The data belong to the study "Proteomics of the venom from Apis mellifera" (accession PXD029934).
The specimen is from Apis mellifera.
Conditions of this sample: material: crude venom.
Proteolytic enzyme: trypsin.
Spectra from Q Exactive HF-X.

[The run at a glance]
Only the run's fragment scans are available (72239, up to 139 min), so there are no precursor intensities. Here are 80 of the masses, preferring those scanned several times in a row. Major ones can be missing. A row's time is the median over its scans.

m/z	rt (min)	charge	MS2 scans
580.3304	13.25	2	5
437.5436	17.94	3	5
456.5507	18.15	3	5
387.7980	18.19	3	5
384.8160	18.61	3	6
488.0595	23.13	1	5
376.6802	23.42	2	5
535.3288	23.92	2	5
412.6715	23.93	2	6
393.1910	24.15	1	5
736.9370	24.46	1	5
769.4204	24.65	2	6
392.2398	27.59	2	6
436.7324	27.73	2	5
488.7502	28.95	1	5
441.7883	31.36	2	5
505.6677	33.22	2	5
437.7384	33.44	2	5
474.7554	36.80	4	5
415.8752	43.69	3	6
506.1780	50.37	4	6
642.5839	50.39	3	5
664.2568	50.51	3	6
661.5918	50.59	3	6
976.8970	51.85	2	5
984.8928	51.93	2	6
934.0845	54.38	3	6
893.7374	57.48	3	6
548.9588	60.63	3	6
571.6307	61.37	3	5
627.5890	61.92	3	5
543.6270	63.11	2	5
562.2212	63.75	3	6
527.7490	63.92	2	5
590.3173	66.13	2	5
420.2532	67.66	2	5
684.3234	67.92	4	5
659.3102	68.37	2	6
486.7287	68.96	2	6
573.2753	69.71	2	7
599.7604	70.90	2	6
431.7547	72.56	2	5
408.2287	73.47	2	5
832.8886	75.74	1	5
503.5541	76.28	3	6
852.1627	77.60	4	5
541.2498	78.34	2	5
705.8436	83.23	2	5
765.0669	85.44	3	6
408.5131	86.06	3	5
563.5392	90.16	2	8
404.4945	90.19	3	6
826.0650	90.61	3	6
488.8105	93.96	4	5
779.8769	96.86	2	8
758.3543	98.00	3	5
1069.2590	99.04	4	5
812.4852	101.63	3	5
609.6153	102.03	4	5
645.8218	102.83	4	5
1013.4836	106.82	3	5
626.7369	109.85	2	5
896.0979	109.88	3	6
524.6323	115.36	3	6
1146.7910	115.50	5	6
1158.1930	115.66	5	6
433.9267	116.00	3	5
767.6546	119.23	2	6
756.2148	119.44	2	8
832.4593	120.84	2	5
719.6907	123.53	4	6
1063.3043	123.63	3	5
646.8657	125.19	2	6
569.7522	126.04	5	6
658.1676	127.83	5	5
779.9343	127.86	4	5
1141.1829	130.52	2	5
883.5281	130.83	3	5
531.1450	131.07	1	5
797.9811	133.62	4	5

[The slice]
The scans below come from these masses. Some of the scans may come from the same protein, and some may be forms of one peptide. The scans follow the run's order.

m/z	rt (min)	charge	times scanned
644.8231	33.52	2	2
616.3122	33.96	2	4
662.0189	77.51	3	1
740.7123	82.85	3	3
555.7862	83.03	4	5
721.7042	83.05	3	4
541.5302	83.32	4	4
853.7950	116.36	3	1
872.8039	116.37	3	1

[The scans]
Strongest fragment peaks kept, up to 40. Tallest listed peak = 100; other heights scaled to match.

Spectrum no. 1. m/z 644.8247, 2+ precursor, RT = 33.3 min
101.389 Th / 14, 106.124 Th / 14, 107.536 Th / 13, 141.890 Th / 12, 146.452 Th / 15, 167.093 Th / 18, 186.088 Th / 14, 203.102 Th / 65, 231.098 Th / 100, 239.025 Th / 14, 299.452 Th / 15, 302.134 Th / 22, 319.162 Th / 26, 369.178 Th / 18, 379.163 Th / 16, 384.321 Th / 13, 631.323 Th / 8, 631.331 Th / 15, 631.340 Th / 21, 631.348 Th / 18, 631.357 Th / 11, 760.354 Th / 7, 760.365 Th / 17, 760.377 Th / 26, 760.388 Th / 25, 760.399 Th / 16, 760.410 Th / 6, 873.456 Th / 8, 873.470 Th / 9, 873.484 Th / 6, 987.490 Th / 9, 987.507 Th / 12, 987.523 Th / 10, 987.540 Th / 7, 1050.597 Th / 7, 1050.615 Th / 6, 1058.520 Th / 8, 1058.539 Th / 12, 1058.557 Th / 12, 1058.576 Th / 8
Peptide matches:
1. TEANIEAQLD[Carbamidomethyl]K | more likely than not, 65%
2. TEANIEAQLDK[Carbamidomethyl] | less likely, 5%
Localization is not certain.
Protein: Prosaposin isoform X1 (408808, A0A7M7GQ60), if the peptide is right
Marked peaks for the leading candidate:
231.10  b2
203.10  a2
319.16  y2
760.39  y6
302.13  b3
631.34  y5
186.09  AN internal
1058.54  y9
987.51  y8
873.47  y7

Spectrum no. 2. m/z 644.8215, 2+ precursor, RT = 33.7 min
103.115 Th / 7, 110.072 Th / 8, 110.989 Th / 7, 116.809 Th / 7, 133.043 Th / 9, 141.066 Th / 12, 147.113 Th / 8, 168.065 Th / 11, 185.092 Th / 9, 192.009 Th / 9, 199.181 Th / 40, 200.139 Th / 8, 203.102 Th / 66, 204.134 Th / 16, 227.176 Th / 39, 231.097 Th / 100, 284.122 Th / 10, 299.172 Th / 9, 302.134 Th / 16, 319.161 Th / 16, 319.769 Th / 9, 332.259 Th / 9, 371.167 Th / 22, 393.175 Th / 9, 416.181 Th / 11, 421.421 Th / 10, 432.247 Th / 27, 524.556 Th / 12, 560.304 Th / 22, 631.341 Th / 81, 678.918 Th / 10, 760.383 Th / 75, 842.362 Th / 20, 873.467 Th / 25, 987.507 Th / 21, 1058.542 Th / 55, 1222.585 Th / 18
Peptide matches:
1. TEANIEAQLD[Carbamidomethyl]K | about even, 40%
2. TEANIEAQLDK[Carbamidomethyl] | less likely, 35%
Localization is not certain.
Protein: Prosaposin isoform X1 (408808, A0A7M7GQ60), if the peptide is right
Marked peaks for the leading candidate:
231.10  b2
631.34  y5
760.38  y6
203.10  a2
1058.54  y9
432.25  y3
873.47  y7
560.30  y4
987.51  y8
319.16  y2
302.13  b3
416.18  b4
284.12  b3-H2O
299.17  ANI internal
147.11  y1

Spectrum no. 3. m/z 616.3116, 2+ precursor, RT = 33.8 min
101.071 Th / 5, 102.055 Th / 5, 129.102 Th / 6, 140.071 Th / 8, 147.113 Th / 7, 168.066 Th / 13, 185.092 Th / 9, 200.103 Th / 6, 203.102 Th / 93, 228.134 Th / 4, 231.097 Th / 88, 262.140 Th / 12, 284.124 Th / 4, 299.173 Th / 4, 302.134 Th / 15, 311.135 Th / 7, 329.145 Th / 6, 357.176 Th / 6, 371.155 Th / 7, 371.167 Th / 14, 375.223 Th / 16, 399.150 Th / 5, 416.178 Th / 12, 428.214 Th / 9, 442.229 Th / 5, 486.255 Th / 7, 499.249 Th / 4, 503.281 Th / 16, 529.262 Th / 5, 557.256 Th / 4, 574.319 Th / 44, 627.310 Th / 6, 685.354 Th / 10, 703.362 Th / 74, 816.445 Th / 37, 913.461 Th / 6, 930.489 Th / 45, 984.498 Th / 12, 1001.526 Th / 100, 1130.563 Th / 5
Peptide matches:
1. TEANIEAQLDK | almost certain, 99%
Protein: Prosaposin isoform X1 (408808, A0A7M7GQ60)
Marked peaks:
1001.53  y9
203.10  a2
231.10  b2
703.36  y6
930.49  y8
574.32  y5
816.45  y7
375.22  y3
503.28  y4
302.13  b3
984.50  y9-NH3
262.14  y2
416.18  b4
685.35  y6-H2O
428.21  EANI internal
486.26  y4-NH3
147.11  y1
311.14  EAQ-H2O internal
129.10  y1-H2O
329.15  EAQ internal
913.46  y8-NH3
200.10  AQ internal
357.18  NIE internal
1130.56  y10
529.26  b5
102.06  immonium E
101.07  immonium Q
399.15  b4-NH3
442.23  IEAQ internal
299.17  ANI internal
284.12  b3-H2O
228.13  NI internal

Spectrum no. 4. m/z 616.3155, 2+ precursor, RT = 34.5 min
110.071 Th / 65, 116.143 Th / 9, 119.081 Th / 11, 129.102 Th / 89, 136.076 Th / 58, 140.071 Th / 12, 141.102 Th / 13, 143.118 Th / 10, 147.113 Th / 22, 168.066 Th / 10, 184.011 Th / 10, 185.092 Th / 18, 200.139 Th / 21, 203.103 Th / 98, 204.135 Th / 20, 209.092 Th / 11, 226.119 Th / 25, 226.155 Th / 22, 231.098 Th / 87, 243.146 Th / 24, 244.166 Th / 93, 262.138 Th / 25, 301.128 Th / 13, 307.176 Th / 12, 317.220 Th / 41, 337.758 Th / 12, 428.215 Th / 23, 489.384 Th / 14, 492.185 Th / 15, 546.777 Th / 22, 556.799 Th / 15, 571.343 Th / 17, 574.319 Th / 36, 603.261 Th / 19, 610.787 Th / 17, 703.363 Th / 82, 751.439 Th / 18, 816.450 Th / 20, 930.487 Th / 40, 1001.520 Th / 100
Same precursor as scan 3. The peaks in common include scan 3's b2, y1, y2, y5, y6, y7, y8 and y9.
Peptide matches:
1. TEANIEAQLDK | almost certain, 99%
Protein: Prosaposin isoform X1 (408808, A0A7M7GQ60)
Marked peaks:
1001.52  y9
203.10  a2
129.10  y1-H2O
231.10  b2
703.36  y6
930.49  y8
574.32  y5
262.14  y2
428.22  EANI internal
147.11  y1
816.45  y7

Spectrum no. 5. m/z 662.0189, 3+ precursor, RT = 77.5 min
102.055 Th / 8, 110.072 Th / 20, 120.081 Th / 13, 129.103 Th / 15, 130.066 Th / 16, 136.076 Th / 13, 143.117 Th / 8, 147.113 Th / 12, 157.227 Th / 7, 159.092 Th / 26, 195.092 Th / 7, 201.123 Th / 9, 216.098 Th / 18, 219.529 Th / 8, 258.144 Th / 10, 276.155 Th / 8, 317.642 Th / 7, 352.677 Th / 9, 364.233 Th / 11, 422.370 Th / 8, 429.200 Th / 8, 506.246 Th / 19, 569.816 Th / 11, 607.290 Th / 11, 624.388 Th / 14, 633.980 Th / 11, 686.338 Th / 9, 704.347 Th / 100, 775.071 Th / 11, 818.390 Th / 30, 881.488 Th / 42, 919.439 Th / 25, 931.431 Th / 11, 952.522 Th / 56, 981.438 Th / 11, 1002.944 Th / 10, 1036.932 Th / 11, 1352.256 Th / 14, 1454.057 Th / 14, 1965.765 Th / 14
Peptide matches:
1. ILHFIQEAITNPTTEEK | almost certain, 99%
Protein: Prosaposin isoform X1 (408808, A0A7M7GQ60)
Marked peaks:
704.35  y6
952.52  b8
881.49  b7
818.39  y7
919.44  y8
110.07  immonium H
506.25  y4
216.10  TN internal
129.10  y1-H2O
624.39  b5
120.08  immonium F
147.11  y1
607.29  y5
364.23  b3
258.14  y2-H2O
352.68  y6++
686.34  y6-H2O
276.16  y2
102.06  immonium E
429.20  PTTE internal

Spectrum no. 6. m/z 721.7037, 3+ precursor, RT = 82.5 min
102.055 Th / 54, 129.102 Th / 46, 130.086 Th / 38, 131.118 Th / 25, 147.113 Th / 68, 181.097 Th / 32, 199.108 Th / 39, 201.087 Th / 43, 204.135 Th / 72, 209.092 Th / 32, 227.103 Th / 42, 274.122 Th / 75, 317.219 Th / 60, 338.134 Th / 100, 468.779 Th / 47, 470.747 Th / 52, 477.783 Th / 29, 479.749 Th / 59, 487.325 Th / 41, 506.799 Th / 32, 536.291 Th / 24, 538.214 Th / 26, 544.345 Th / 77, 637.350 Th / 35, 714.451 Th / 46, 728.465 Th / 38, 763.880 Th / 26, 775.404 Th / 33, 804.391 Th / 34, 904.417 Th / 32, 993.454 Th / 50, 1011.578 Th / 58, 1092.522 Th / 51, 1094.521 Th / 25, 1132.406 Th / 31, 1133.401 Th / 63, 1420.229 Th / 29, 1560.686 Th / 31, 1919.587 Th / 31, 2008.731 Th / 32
Peptide matches:
1. LC[Carbamidomethyl]IHLPHSLVDEC[Carbamidomethyl]TELVK | highly likely, 90%
Protein: Prosaposin isoform X1 (408808, A0A7M7GQ60)
Marked peaks:
274.12  b2
147.11  y1
479.75  b8++
102.06  immonium E
470.75  b8-H2O++
1092.52  y9
993.45  y8
129.10  y1-H2O
130.09  y1-NH3
637.35  b5
763.88  y13++
536.29  b9++

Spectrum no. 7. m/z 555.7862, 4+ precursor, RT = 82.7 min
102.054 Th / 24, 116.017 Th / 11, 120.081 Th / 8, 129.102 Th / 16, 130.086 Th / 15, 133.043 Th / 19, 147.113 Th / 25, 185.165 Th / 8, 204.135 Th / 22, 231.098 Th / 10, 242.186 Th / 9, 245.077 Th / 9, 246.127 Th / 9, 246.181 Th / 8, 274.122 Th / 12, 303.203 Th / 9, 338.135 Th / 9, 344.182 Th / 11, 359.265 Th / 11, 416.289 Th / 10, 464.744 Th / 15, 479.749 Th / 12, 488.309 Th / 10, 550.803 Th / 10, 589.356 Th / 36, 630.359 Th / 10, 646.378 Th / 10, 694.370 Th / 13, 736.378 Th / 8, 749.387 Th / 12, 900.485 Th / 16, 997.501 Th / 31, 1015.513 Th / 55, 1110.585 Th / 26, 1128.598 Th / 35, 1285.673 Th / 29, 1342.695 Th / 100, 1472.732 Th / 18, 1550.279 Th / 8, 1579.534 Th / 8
Against scan 6, this peptide measures about 57.03 Da heavier. Shared peaks include scan 6's b2 and y1. Shifted by that mass: that scan's b5 to 694.37.
Peptide matches:
1. LC[Carbamidomethyl]IH[Carbamidomethyl]LPHSLVDEC[Carbamidomethyl]TELVK | about even, 55%
2. [Carbamidomethyl]-LC[Carbamidomethyl]IHLPHSLVDEC[Carbamidomethyl]TELVK | less likely, 15%
Localization is not certain.
Protein: Prosaposin isoform X1 (408808, A0A7M7GQ60), if the peptide is right
Marked peaks for the leading candidate:
1342.70  b11
1015.51  b8
589.36  y5
1128.60  b9
997.50  b8-H2O
1110.59  b9-H2O
147.11  y1
102.05  immonium E
133.04  immonium C(cam)
129.10  y1-H2O
130.09  y1-NH3
464.74  b7++
694.37  b5
749.39  y6
274.12  b2
359.27  y3
344.18  TEL internal
231.10  TE internal
488.31  y4
245.08  DE internal
246.13  a2
736.38  b12++
246.18  y2

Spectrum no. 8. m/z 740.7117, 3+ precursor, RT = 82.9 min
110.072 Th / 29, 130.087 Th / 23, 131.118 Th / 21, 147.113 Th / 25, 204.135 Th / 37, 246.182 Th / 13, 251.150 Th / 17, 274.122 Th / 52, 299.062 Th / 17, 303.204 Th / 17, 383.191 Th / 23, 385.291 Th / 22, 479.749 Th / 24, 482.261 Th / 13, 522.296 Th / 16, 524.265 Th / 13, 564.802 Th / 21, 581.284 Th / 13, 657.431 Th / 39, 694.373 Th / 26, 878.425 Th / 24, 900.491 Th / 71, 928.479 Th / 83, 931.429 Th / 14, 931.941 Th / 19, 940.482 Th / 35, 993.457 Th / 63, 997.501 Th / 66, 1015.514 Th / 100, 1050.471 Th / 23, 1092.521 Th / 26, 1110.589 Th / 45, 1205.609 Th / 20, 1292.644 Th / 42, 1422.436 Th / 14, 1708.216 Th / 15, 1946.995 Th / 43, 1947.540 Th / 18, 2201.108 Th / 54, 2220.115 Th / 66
Relative to scan 6, this peptide measures about 57.02 Da heavier. Recurring here: scan 6's b2, y1, y8 and y9. Shifted by that mass, divided by the ion's charge: scan 6's b5 to 694.37, b9++ to 564.80.
Peptide matches:
1. LC[Carbamidomethyl]IH[Carbamidomethyl]LPHSLVDEC[Carbamidomethyl]TELVK | more likely than not, 65%
Protein: Prosaposin isoform X1 (408808, A0A7M7GQ60), if the peptide is right
Marked peaks:
1015.51  b8
928.48  b7
900.49  a7
997.50  b8-H2O
2220.12  parent
993.46  y8
274.12  b2
1110.59  b9-H2O
1947.00  y16
1292.64  y11
110.07  immonium H
1092.52  y9
694.37  b5
147.11  y1
878.43  y7
130.09  y1-NH3
564.80  b9++
1205.61  y10
931.43  b15++
581.28  b4
246.18  y2

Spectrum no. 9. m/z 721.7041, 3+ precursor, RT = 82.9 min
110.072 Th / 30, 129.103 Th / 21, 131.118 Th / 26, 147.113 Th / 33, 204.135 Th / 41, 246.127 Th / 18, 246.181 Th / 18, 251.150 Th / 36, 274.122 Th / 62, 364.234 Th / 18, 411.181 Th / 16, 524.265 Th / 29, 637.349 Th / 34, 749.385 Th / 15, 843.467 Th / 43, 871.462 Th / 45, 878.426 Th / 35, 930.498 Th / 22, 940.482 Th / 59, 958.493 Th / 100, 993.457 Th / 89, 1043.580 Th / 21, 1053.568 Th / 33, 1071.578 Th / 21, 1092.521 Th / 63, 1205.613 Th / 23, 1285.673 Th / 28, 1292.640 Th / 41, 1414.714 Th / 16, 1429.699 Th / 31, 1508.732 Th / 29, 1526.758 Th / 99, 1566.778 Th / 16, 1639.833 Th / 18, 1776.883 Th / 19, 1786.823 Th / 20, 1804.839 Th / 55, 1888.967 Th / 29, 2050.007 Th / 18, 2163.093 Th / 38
The same precursor as scan 6 and at about the same time. Recurring here: that scan's b2, b5, y1, y8 and y9.
Peptide matches:
1. LC[Carbamidomethyl]IHLPHSLVDEC[Carbamidomethyl]TELVK | almost certain, 99%
Protein: Prosaposin isoform X1 (408808, A0A7M7GQ60)
Marked peaks:
958.49  b8
1526.76  y13
993.46  y8
1092.52  y9
274.12  b2
940.48  b8-H2O
1804.84  b15
871.46  b7
843.47  a7
1292.64  y11
2163.09  parent
251.15  IH internal
878.43  y7
637.35  b5
147.11  y1
1053.57  b9-H2O
1429.70  y12
110.07  immonium H
524.27  b4
1508.73  y13-H2O
1285.67  b11
1205.61  y10
930.50  a8
1071.58  b9
129.10  y1-H2O
1043.58  a9
1786.82  b15-H2O
1776.88  y15
246.18  y2
364.23  IHL internal
2050.01  y17
1639.83  y14
246.13  a2
1414.71  b12
411.18  C[Carbamidomethyl]IH internal
749.39  y6

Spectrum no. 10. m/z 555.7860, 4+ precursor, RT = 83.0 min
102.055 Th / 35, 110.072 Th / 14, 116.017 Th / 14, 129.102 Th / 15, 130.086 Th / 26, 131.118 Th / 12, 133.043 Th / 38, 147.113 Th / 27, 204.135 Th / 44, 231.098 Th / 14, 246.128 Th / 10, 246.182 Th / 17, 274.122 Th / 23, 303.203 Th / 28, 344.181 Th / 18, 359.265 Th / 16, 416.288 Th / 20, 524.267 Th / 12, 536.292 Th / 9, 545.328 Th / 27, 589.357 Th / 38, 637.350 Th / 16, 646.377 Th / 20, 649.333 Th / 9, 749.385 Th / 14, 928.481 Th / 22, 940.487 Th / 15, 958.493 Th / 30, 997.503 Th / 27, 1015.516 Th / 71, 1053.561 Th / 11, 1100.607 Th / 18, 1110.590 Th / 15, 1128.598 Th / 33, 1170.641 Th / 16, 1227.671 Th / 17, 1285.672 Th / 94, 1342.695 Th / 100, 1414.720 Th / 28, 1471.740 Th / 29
Peptide matches: no confident match

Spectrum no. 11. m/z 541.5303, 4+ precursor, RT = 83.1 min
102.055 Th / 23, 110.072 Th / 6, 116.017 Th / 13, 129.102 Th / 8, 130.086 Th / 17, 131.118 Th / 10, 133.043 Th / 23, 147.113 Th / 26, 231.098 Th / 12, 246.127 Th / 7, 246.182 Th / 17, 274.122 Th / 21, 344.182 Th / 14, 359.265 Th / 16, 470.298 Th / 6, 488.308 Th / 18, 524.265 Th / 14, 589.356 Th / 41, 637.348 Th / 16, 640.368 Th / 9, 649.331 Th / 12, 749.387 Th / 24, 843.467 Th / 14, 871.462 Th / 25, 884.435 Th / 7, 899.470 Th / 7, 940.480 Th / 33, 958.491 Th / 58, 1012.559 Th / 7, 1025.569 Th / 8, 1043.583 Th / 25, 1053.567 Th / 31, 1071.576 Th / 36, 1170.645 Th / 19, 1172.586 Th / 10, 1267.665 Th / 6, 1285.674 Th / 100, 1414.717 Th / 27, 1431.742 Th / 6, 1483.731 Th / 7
Same neutral mass as scan 9, at another charge and at about the same time. Recurring here: scan 9's b7, b8, b9, b11, b12, y1, y2 and y6.
Peptide matches:
1. LC[Carbamidomethyl]IHLPHSLVDEC[Carbamidomethyl]TELVK | almost certain, 99%
Protein: Prosaposin isoform X1 (408808, A0A7M7GQ60)
Marked peaks:
1285.67  b11
958.49  b8
589.36  y5
1071.58  b9
940.48  b8-H2O
1053.57  b9-H2O
1414.72  b12
147.11  y1
871.46  b7
1043.58  a9
749.39  y6
102.06  immonium E
133.04  immonium C(cam)
274.12  b2
1170.65  b10
488.31  y4
246.18  y2
130.09  y1-NH3
637.35  b5
359.27  y3
843.47  a7
524.27  b4
344.18  TEL internal
649.33  PHSLVD internal
231.10  TE internal
129.10  y1-H2O
246.13  a2
1267.67  b11-H2O
110.07  immonium H
470.30  y4-H2O

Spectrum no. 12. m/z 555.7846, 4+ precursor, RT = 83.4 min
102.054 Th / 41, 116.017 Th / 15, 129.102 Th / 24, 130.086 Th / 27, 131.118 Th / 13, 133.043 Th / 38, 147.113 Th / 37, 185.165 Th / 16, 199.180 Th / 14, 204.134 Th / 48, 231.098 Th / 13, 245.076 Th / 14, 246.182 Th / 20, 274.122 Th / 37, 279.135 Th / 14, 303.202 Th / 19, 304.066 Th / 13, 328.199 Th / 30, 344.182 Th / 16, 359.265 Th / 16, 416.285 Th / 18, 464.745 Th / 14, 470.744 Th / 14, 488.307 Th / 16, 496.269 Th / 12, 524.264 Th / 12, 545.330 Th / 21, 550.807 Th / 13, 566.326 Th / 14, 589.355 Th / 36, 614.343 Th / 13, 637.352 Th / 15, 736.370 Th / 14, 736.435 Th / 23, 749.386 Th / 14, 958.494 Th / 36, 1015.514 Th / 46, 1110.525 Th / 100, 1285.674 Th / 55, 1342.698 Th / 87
Relative to scan 11, this peptide measures about 57.02 Da heavier. The peaks in common include that scan's b4, b5, y1, y2, y3, y4, y5 and y6. Moved by the same mass: that scan's b8 to 1015.51, b11 to 1342.70.
Peptide matches:
1. LC[Carbamidomethyl]IHLPH[Carbamidomethyl]SLVDEC[Carbamidomethyl]TELVK | more likely than not, 65%
Protein: Prosaposin isoform X1 (408808, A0A7M7GQ60), if the peptide is right
Marked peaks:
1342.70  b11
1015.51  b8
102.05  immonium E
133.04  immonium C(cam)
147.11  y1
274.12  b2
589.36  y5
130.09  y1-NH3
129.10  y1-H2O
246.18  y2
359.27  y3
488.31  y4
344.18  TEL internal
637.35  b5
464.75  b7++
736.37  b12++
749.39  y6
614.34  b10++
496.27  a4
524.26  b4

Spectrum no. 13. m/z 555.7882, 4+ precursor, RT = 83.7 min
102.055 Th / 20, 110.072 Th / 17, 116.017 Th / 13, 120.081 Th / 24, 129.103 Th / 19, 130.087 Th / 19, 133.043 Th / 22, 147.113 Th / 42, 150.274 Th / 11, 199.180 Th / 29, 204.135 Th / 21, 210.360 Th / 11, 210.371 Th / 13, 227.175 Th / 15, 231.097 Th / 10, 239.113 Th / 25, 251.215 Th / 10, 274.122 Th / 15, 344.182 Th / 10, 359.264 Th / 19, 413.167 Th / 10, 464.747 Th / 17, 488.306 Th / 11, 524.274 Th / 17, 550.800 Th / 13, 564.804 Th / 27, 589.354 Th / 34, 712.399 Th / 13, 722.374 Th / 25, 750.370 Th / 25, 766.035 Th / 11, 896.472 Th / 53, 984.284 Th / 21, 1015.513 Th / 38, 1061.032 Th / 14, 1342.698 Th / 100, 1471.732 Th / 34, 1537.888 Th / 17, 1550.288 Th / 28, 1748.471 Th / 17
Peptide matches:
1. LC[Carbamidomethyl]IHLPH[Carbamidomethyl]SLVDEC[Carbamidomethyl]TELVK | less likely, 30%
2. LC[Carbamidomethyl]IH[Carbamidomethyl]LPHSLVDEC[Carbamidomethyl]TELVK | less likely, 5%
Localization is not certain.
Protein: Prosaposin isoform X1 (408808, A0A7M7GQ60), if the peptide is right
Marked peaks for the leading candidate:
1342.70  b11
147.11  y1
1015.51  b8
589.35  y5
1471.73  b12
564.80  b9++
133.04  immonium C(cam)
102.06  immonium E
129.10  y1-H2O
130.09  y1-NH3
359.26  y3
464.75  b7++
110.07  immonium H
274.12  b2
488.31  y4
344.18  TEL internal
231.10  TE internal

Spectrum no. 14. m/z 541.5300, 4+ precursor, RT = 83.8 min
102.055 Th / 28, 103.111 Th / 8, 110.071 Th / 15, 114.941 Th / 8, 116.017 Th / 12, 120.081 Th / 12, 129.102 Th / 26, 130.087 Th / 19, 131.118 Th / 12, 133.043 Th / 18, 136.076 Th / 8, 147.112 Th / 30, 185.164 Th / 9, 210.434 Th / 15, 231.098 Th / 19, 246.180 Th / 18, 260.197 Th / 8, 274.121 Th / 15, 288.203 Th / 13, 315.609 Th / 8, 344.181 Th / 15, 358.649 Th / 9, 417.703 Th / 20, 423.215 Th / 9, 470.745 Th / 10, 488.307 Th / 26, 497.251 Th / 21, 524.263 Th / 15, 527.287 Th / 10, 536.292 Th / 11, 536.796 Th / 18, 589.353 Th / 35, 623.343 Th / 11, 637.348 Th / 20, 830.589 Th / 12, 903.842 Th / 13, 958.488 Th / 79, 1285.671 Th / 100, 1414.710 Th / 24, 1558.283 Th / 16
The same neutral mass as scan 9, at another charge. The peaks in common include scan 9's b2, b4, b5, b8, b11, b12, y1 and y2.
Peptide matches:
1. LC[Carbamidomethyl]IHLPHSLVDEC[Carbamidomethyl]TELVK | almost certain, 99%
Protein: Prosaposin isoform X1 (408808, A0A7M7GQ60)
Marked peaks:
1285.67  b11
958.49  b8
589.35  y5
147.11  y1
102.06  immonium E
129.10  y1-H2O
488.31  y4
1414.71  b12
637.35  b5
231.10  TE internal
130.09  y1-NH3
246.18  y2
133.04  immonium C(cam)
344.18  TEL internal
274.12  b2
524.26  b4
110.07  immonium H
536.29  b9++
470.75  b8-H2O++
527.29  b9-H2O++

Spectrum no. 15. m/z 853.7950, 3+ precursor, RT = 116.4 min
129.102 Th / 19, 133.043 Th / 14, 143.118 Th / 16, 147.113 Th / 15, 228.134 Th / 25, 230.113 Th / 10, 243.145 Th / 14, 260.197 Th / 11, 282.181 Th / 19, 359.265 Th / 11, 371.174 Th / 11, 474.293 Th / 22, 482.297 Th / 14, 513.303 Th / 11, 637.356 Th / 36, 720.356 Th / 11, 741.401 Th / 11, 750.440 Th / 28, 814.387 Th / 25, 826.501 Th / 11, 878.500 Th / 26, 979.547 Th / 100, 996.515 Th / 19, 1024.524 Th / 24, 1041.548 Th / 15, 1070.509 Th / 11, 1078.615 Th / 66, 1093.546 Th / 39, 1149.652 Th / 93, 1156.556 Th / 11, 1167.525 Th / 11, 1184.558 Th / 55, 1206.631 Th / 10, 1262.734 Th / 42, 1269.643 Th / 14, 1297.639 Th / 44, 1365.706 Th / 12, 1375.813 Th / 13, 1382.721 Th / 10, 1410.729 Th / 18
Peptide matches:
1. VQNKPSC[Carbamidomethyl]PLC[Carbamidomethyl]LLAVTQIYDVIK | almost certain, 99%
Protein: Prosaposin isoform X1 (408808, A0A7M7GQ60)
Marked peaks:
979.55  y8
1149.65  y10
1078.62  y9
1184.56  b10
1297.64  b11
1262.73  y11
637.36  y5
750.44  y6
878.50  y7
814.39  b7
228.13  b2
1024.52  b9
474.29  y4
129.10  y1-H2O
1410.73  b12
147.11  y1
243.15  NK internal
133.04  immonium C(cam)
1269.64  a11
1375.81  y12
1156.56  a10
1167.53  b10-NH3
260.20  y2
371.17  C[Carbamidomethyl]PL internal
359.27  y3
230.11  TQ internal
1382.72  a12

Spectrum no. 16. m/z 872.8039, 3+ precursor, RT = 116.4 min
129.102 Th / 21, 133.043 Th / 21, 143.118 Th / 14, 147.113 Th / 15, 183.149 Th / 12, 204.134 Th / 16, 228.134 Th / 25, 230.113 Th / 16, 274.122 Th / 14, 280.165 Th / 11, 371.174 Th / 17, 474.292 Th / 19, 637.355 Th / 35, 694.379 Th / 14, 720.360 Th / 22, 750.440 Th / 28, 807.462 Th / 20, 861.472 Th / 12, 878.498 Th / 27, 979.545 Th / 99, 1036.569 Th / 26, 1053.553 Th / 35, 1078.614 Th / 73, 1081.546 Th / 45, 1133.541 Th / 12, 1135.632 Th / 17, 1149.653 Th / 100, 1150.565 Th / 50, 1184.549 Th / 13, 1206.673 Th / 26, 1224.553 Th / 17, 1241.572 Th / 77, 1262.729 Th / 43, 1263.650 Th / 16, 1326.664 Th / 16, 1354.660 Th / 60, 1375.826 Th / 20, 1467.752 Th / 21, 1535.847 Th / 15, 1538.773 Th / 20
Compared with scan 15, the neutral mass is about 57.03 Da heavier. Shared peaks include scan 15's y5, y6, y7, y8, y9, y10, y11 and y12. Moved by the same mass: scan 15's b9 to 1081.55, b10 to 1241.57, b11 to 1354.66, b12 to 1467.75.
Peptide matches:
1. VQNK[Carbamidomethyl]PSC[Carbamidomethyl]PLC[Carbamidomethyl]LLAVTQIYDVIK | more likely than not, 65%
Protein: Prosaposin isoform X1 (408808, A0A7M7GQ60), if the peptide is right
Marked peaks:
1149.65  y10
979.55  y8
1241.57  b10
1078.61  y9
1354.66  b11
1081.55  b9
1262.73  y11
637.36  y5
1053.55  a9
750.44  y6
878.50  y7
228.13  b2
133.04  immonium C(cam)
129.10  y1-H2O
1467.75  b12
1538.77  b13
1375.83  y12
474.29  y4
1224.55  b10-NH3
371.17  C[Carbamidomethyl]PL internal
230.11  TQ internal
1326.66  a11
147.11  y1
1535.85  y13
274.12  LC[Carbamidomethyl] internal
861.47  y7-NH3

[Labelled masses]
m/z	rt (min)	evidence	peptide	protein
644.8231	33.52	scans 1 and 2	TEANIEAQLD[Carbamidomethyl]K (uncertain)	Prosaposin isoform X1 (A0A7M7GQ60), if the peptide is right
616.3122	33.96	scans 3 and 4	TEANIEAQLDK	Prosaposin isoform X1 (A0A7M7GQ60)
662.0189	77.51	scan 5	ILHFIQEAITNPTTEEK	Prosaposin isoform X1 (A0A7M7GQ60)
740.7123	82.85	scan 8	LC[Carbamidomethyl]IH[Carbamidomethyl]LPHSLVDEC[Carbamidomethyl]TELVK (uncertain)	Prosaposin isoform X1 (A0A7M7GQ60), if the peptide is right
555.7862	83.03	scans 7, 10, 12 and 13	LC[Carbamidomethyl]IHLPH[Carbamidomethyl]SLVDEC[Carbamidomethyl]TELVK (uncertain)	Prosaposin isoform X1 (A0A7M7GQ60), if the peptide is right
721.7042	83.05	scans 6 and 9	LC[Carbamidomethyl]IHLPHSLVDEC[Carbamidomethyl]TELVK	Prosaposin isoform X1 (A0A7M7GQ60)
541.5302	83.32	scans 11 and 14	LC[Carbamidomethyl]IHLPHSLVDEC[Carbamidomethyl]TELVK	Prosaposin isoform X1 (A0A7M7GQ60)
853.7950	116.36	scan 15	VQNKPSC[Carbamidomethyl]PLC[Carbamidomethyl]LLAVTQIYDVIK	Prosaposin isoform X1 (A0A7M7GQ60)
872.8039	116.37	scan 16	VQNK[Carbamidomethyl]PSC[Carbamidomethyl]PLC[Carbamidomethyl]LLAVTQIYDVIK (uncertain)	Prosaposin isoform X1 (A0A7M7GQ60), if the peptide is right

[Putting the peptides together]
- Scans 3, 4, 5, 6, 9, 11, 14 and 15: 4 peptides of Prosaposin isoform X1 (408808, A0A7M7GQ60). These scans cover residues 447-463, 535-556 and 560-588 of its 887 residues. Scans 1, 2, 7, 8, 12, 13 and 16 may belong here too.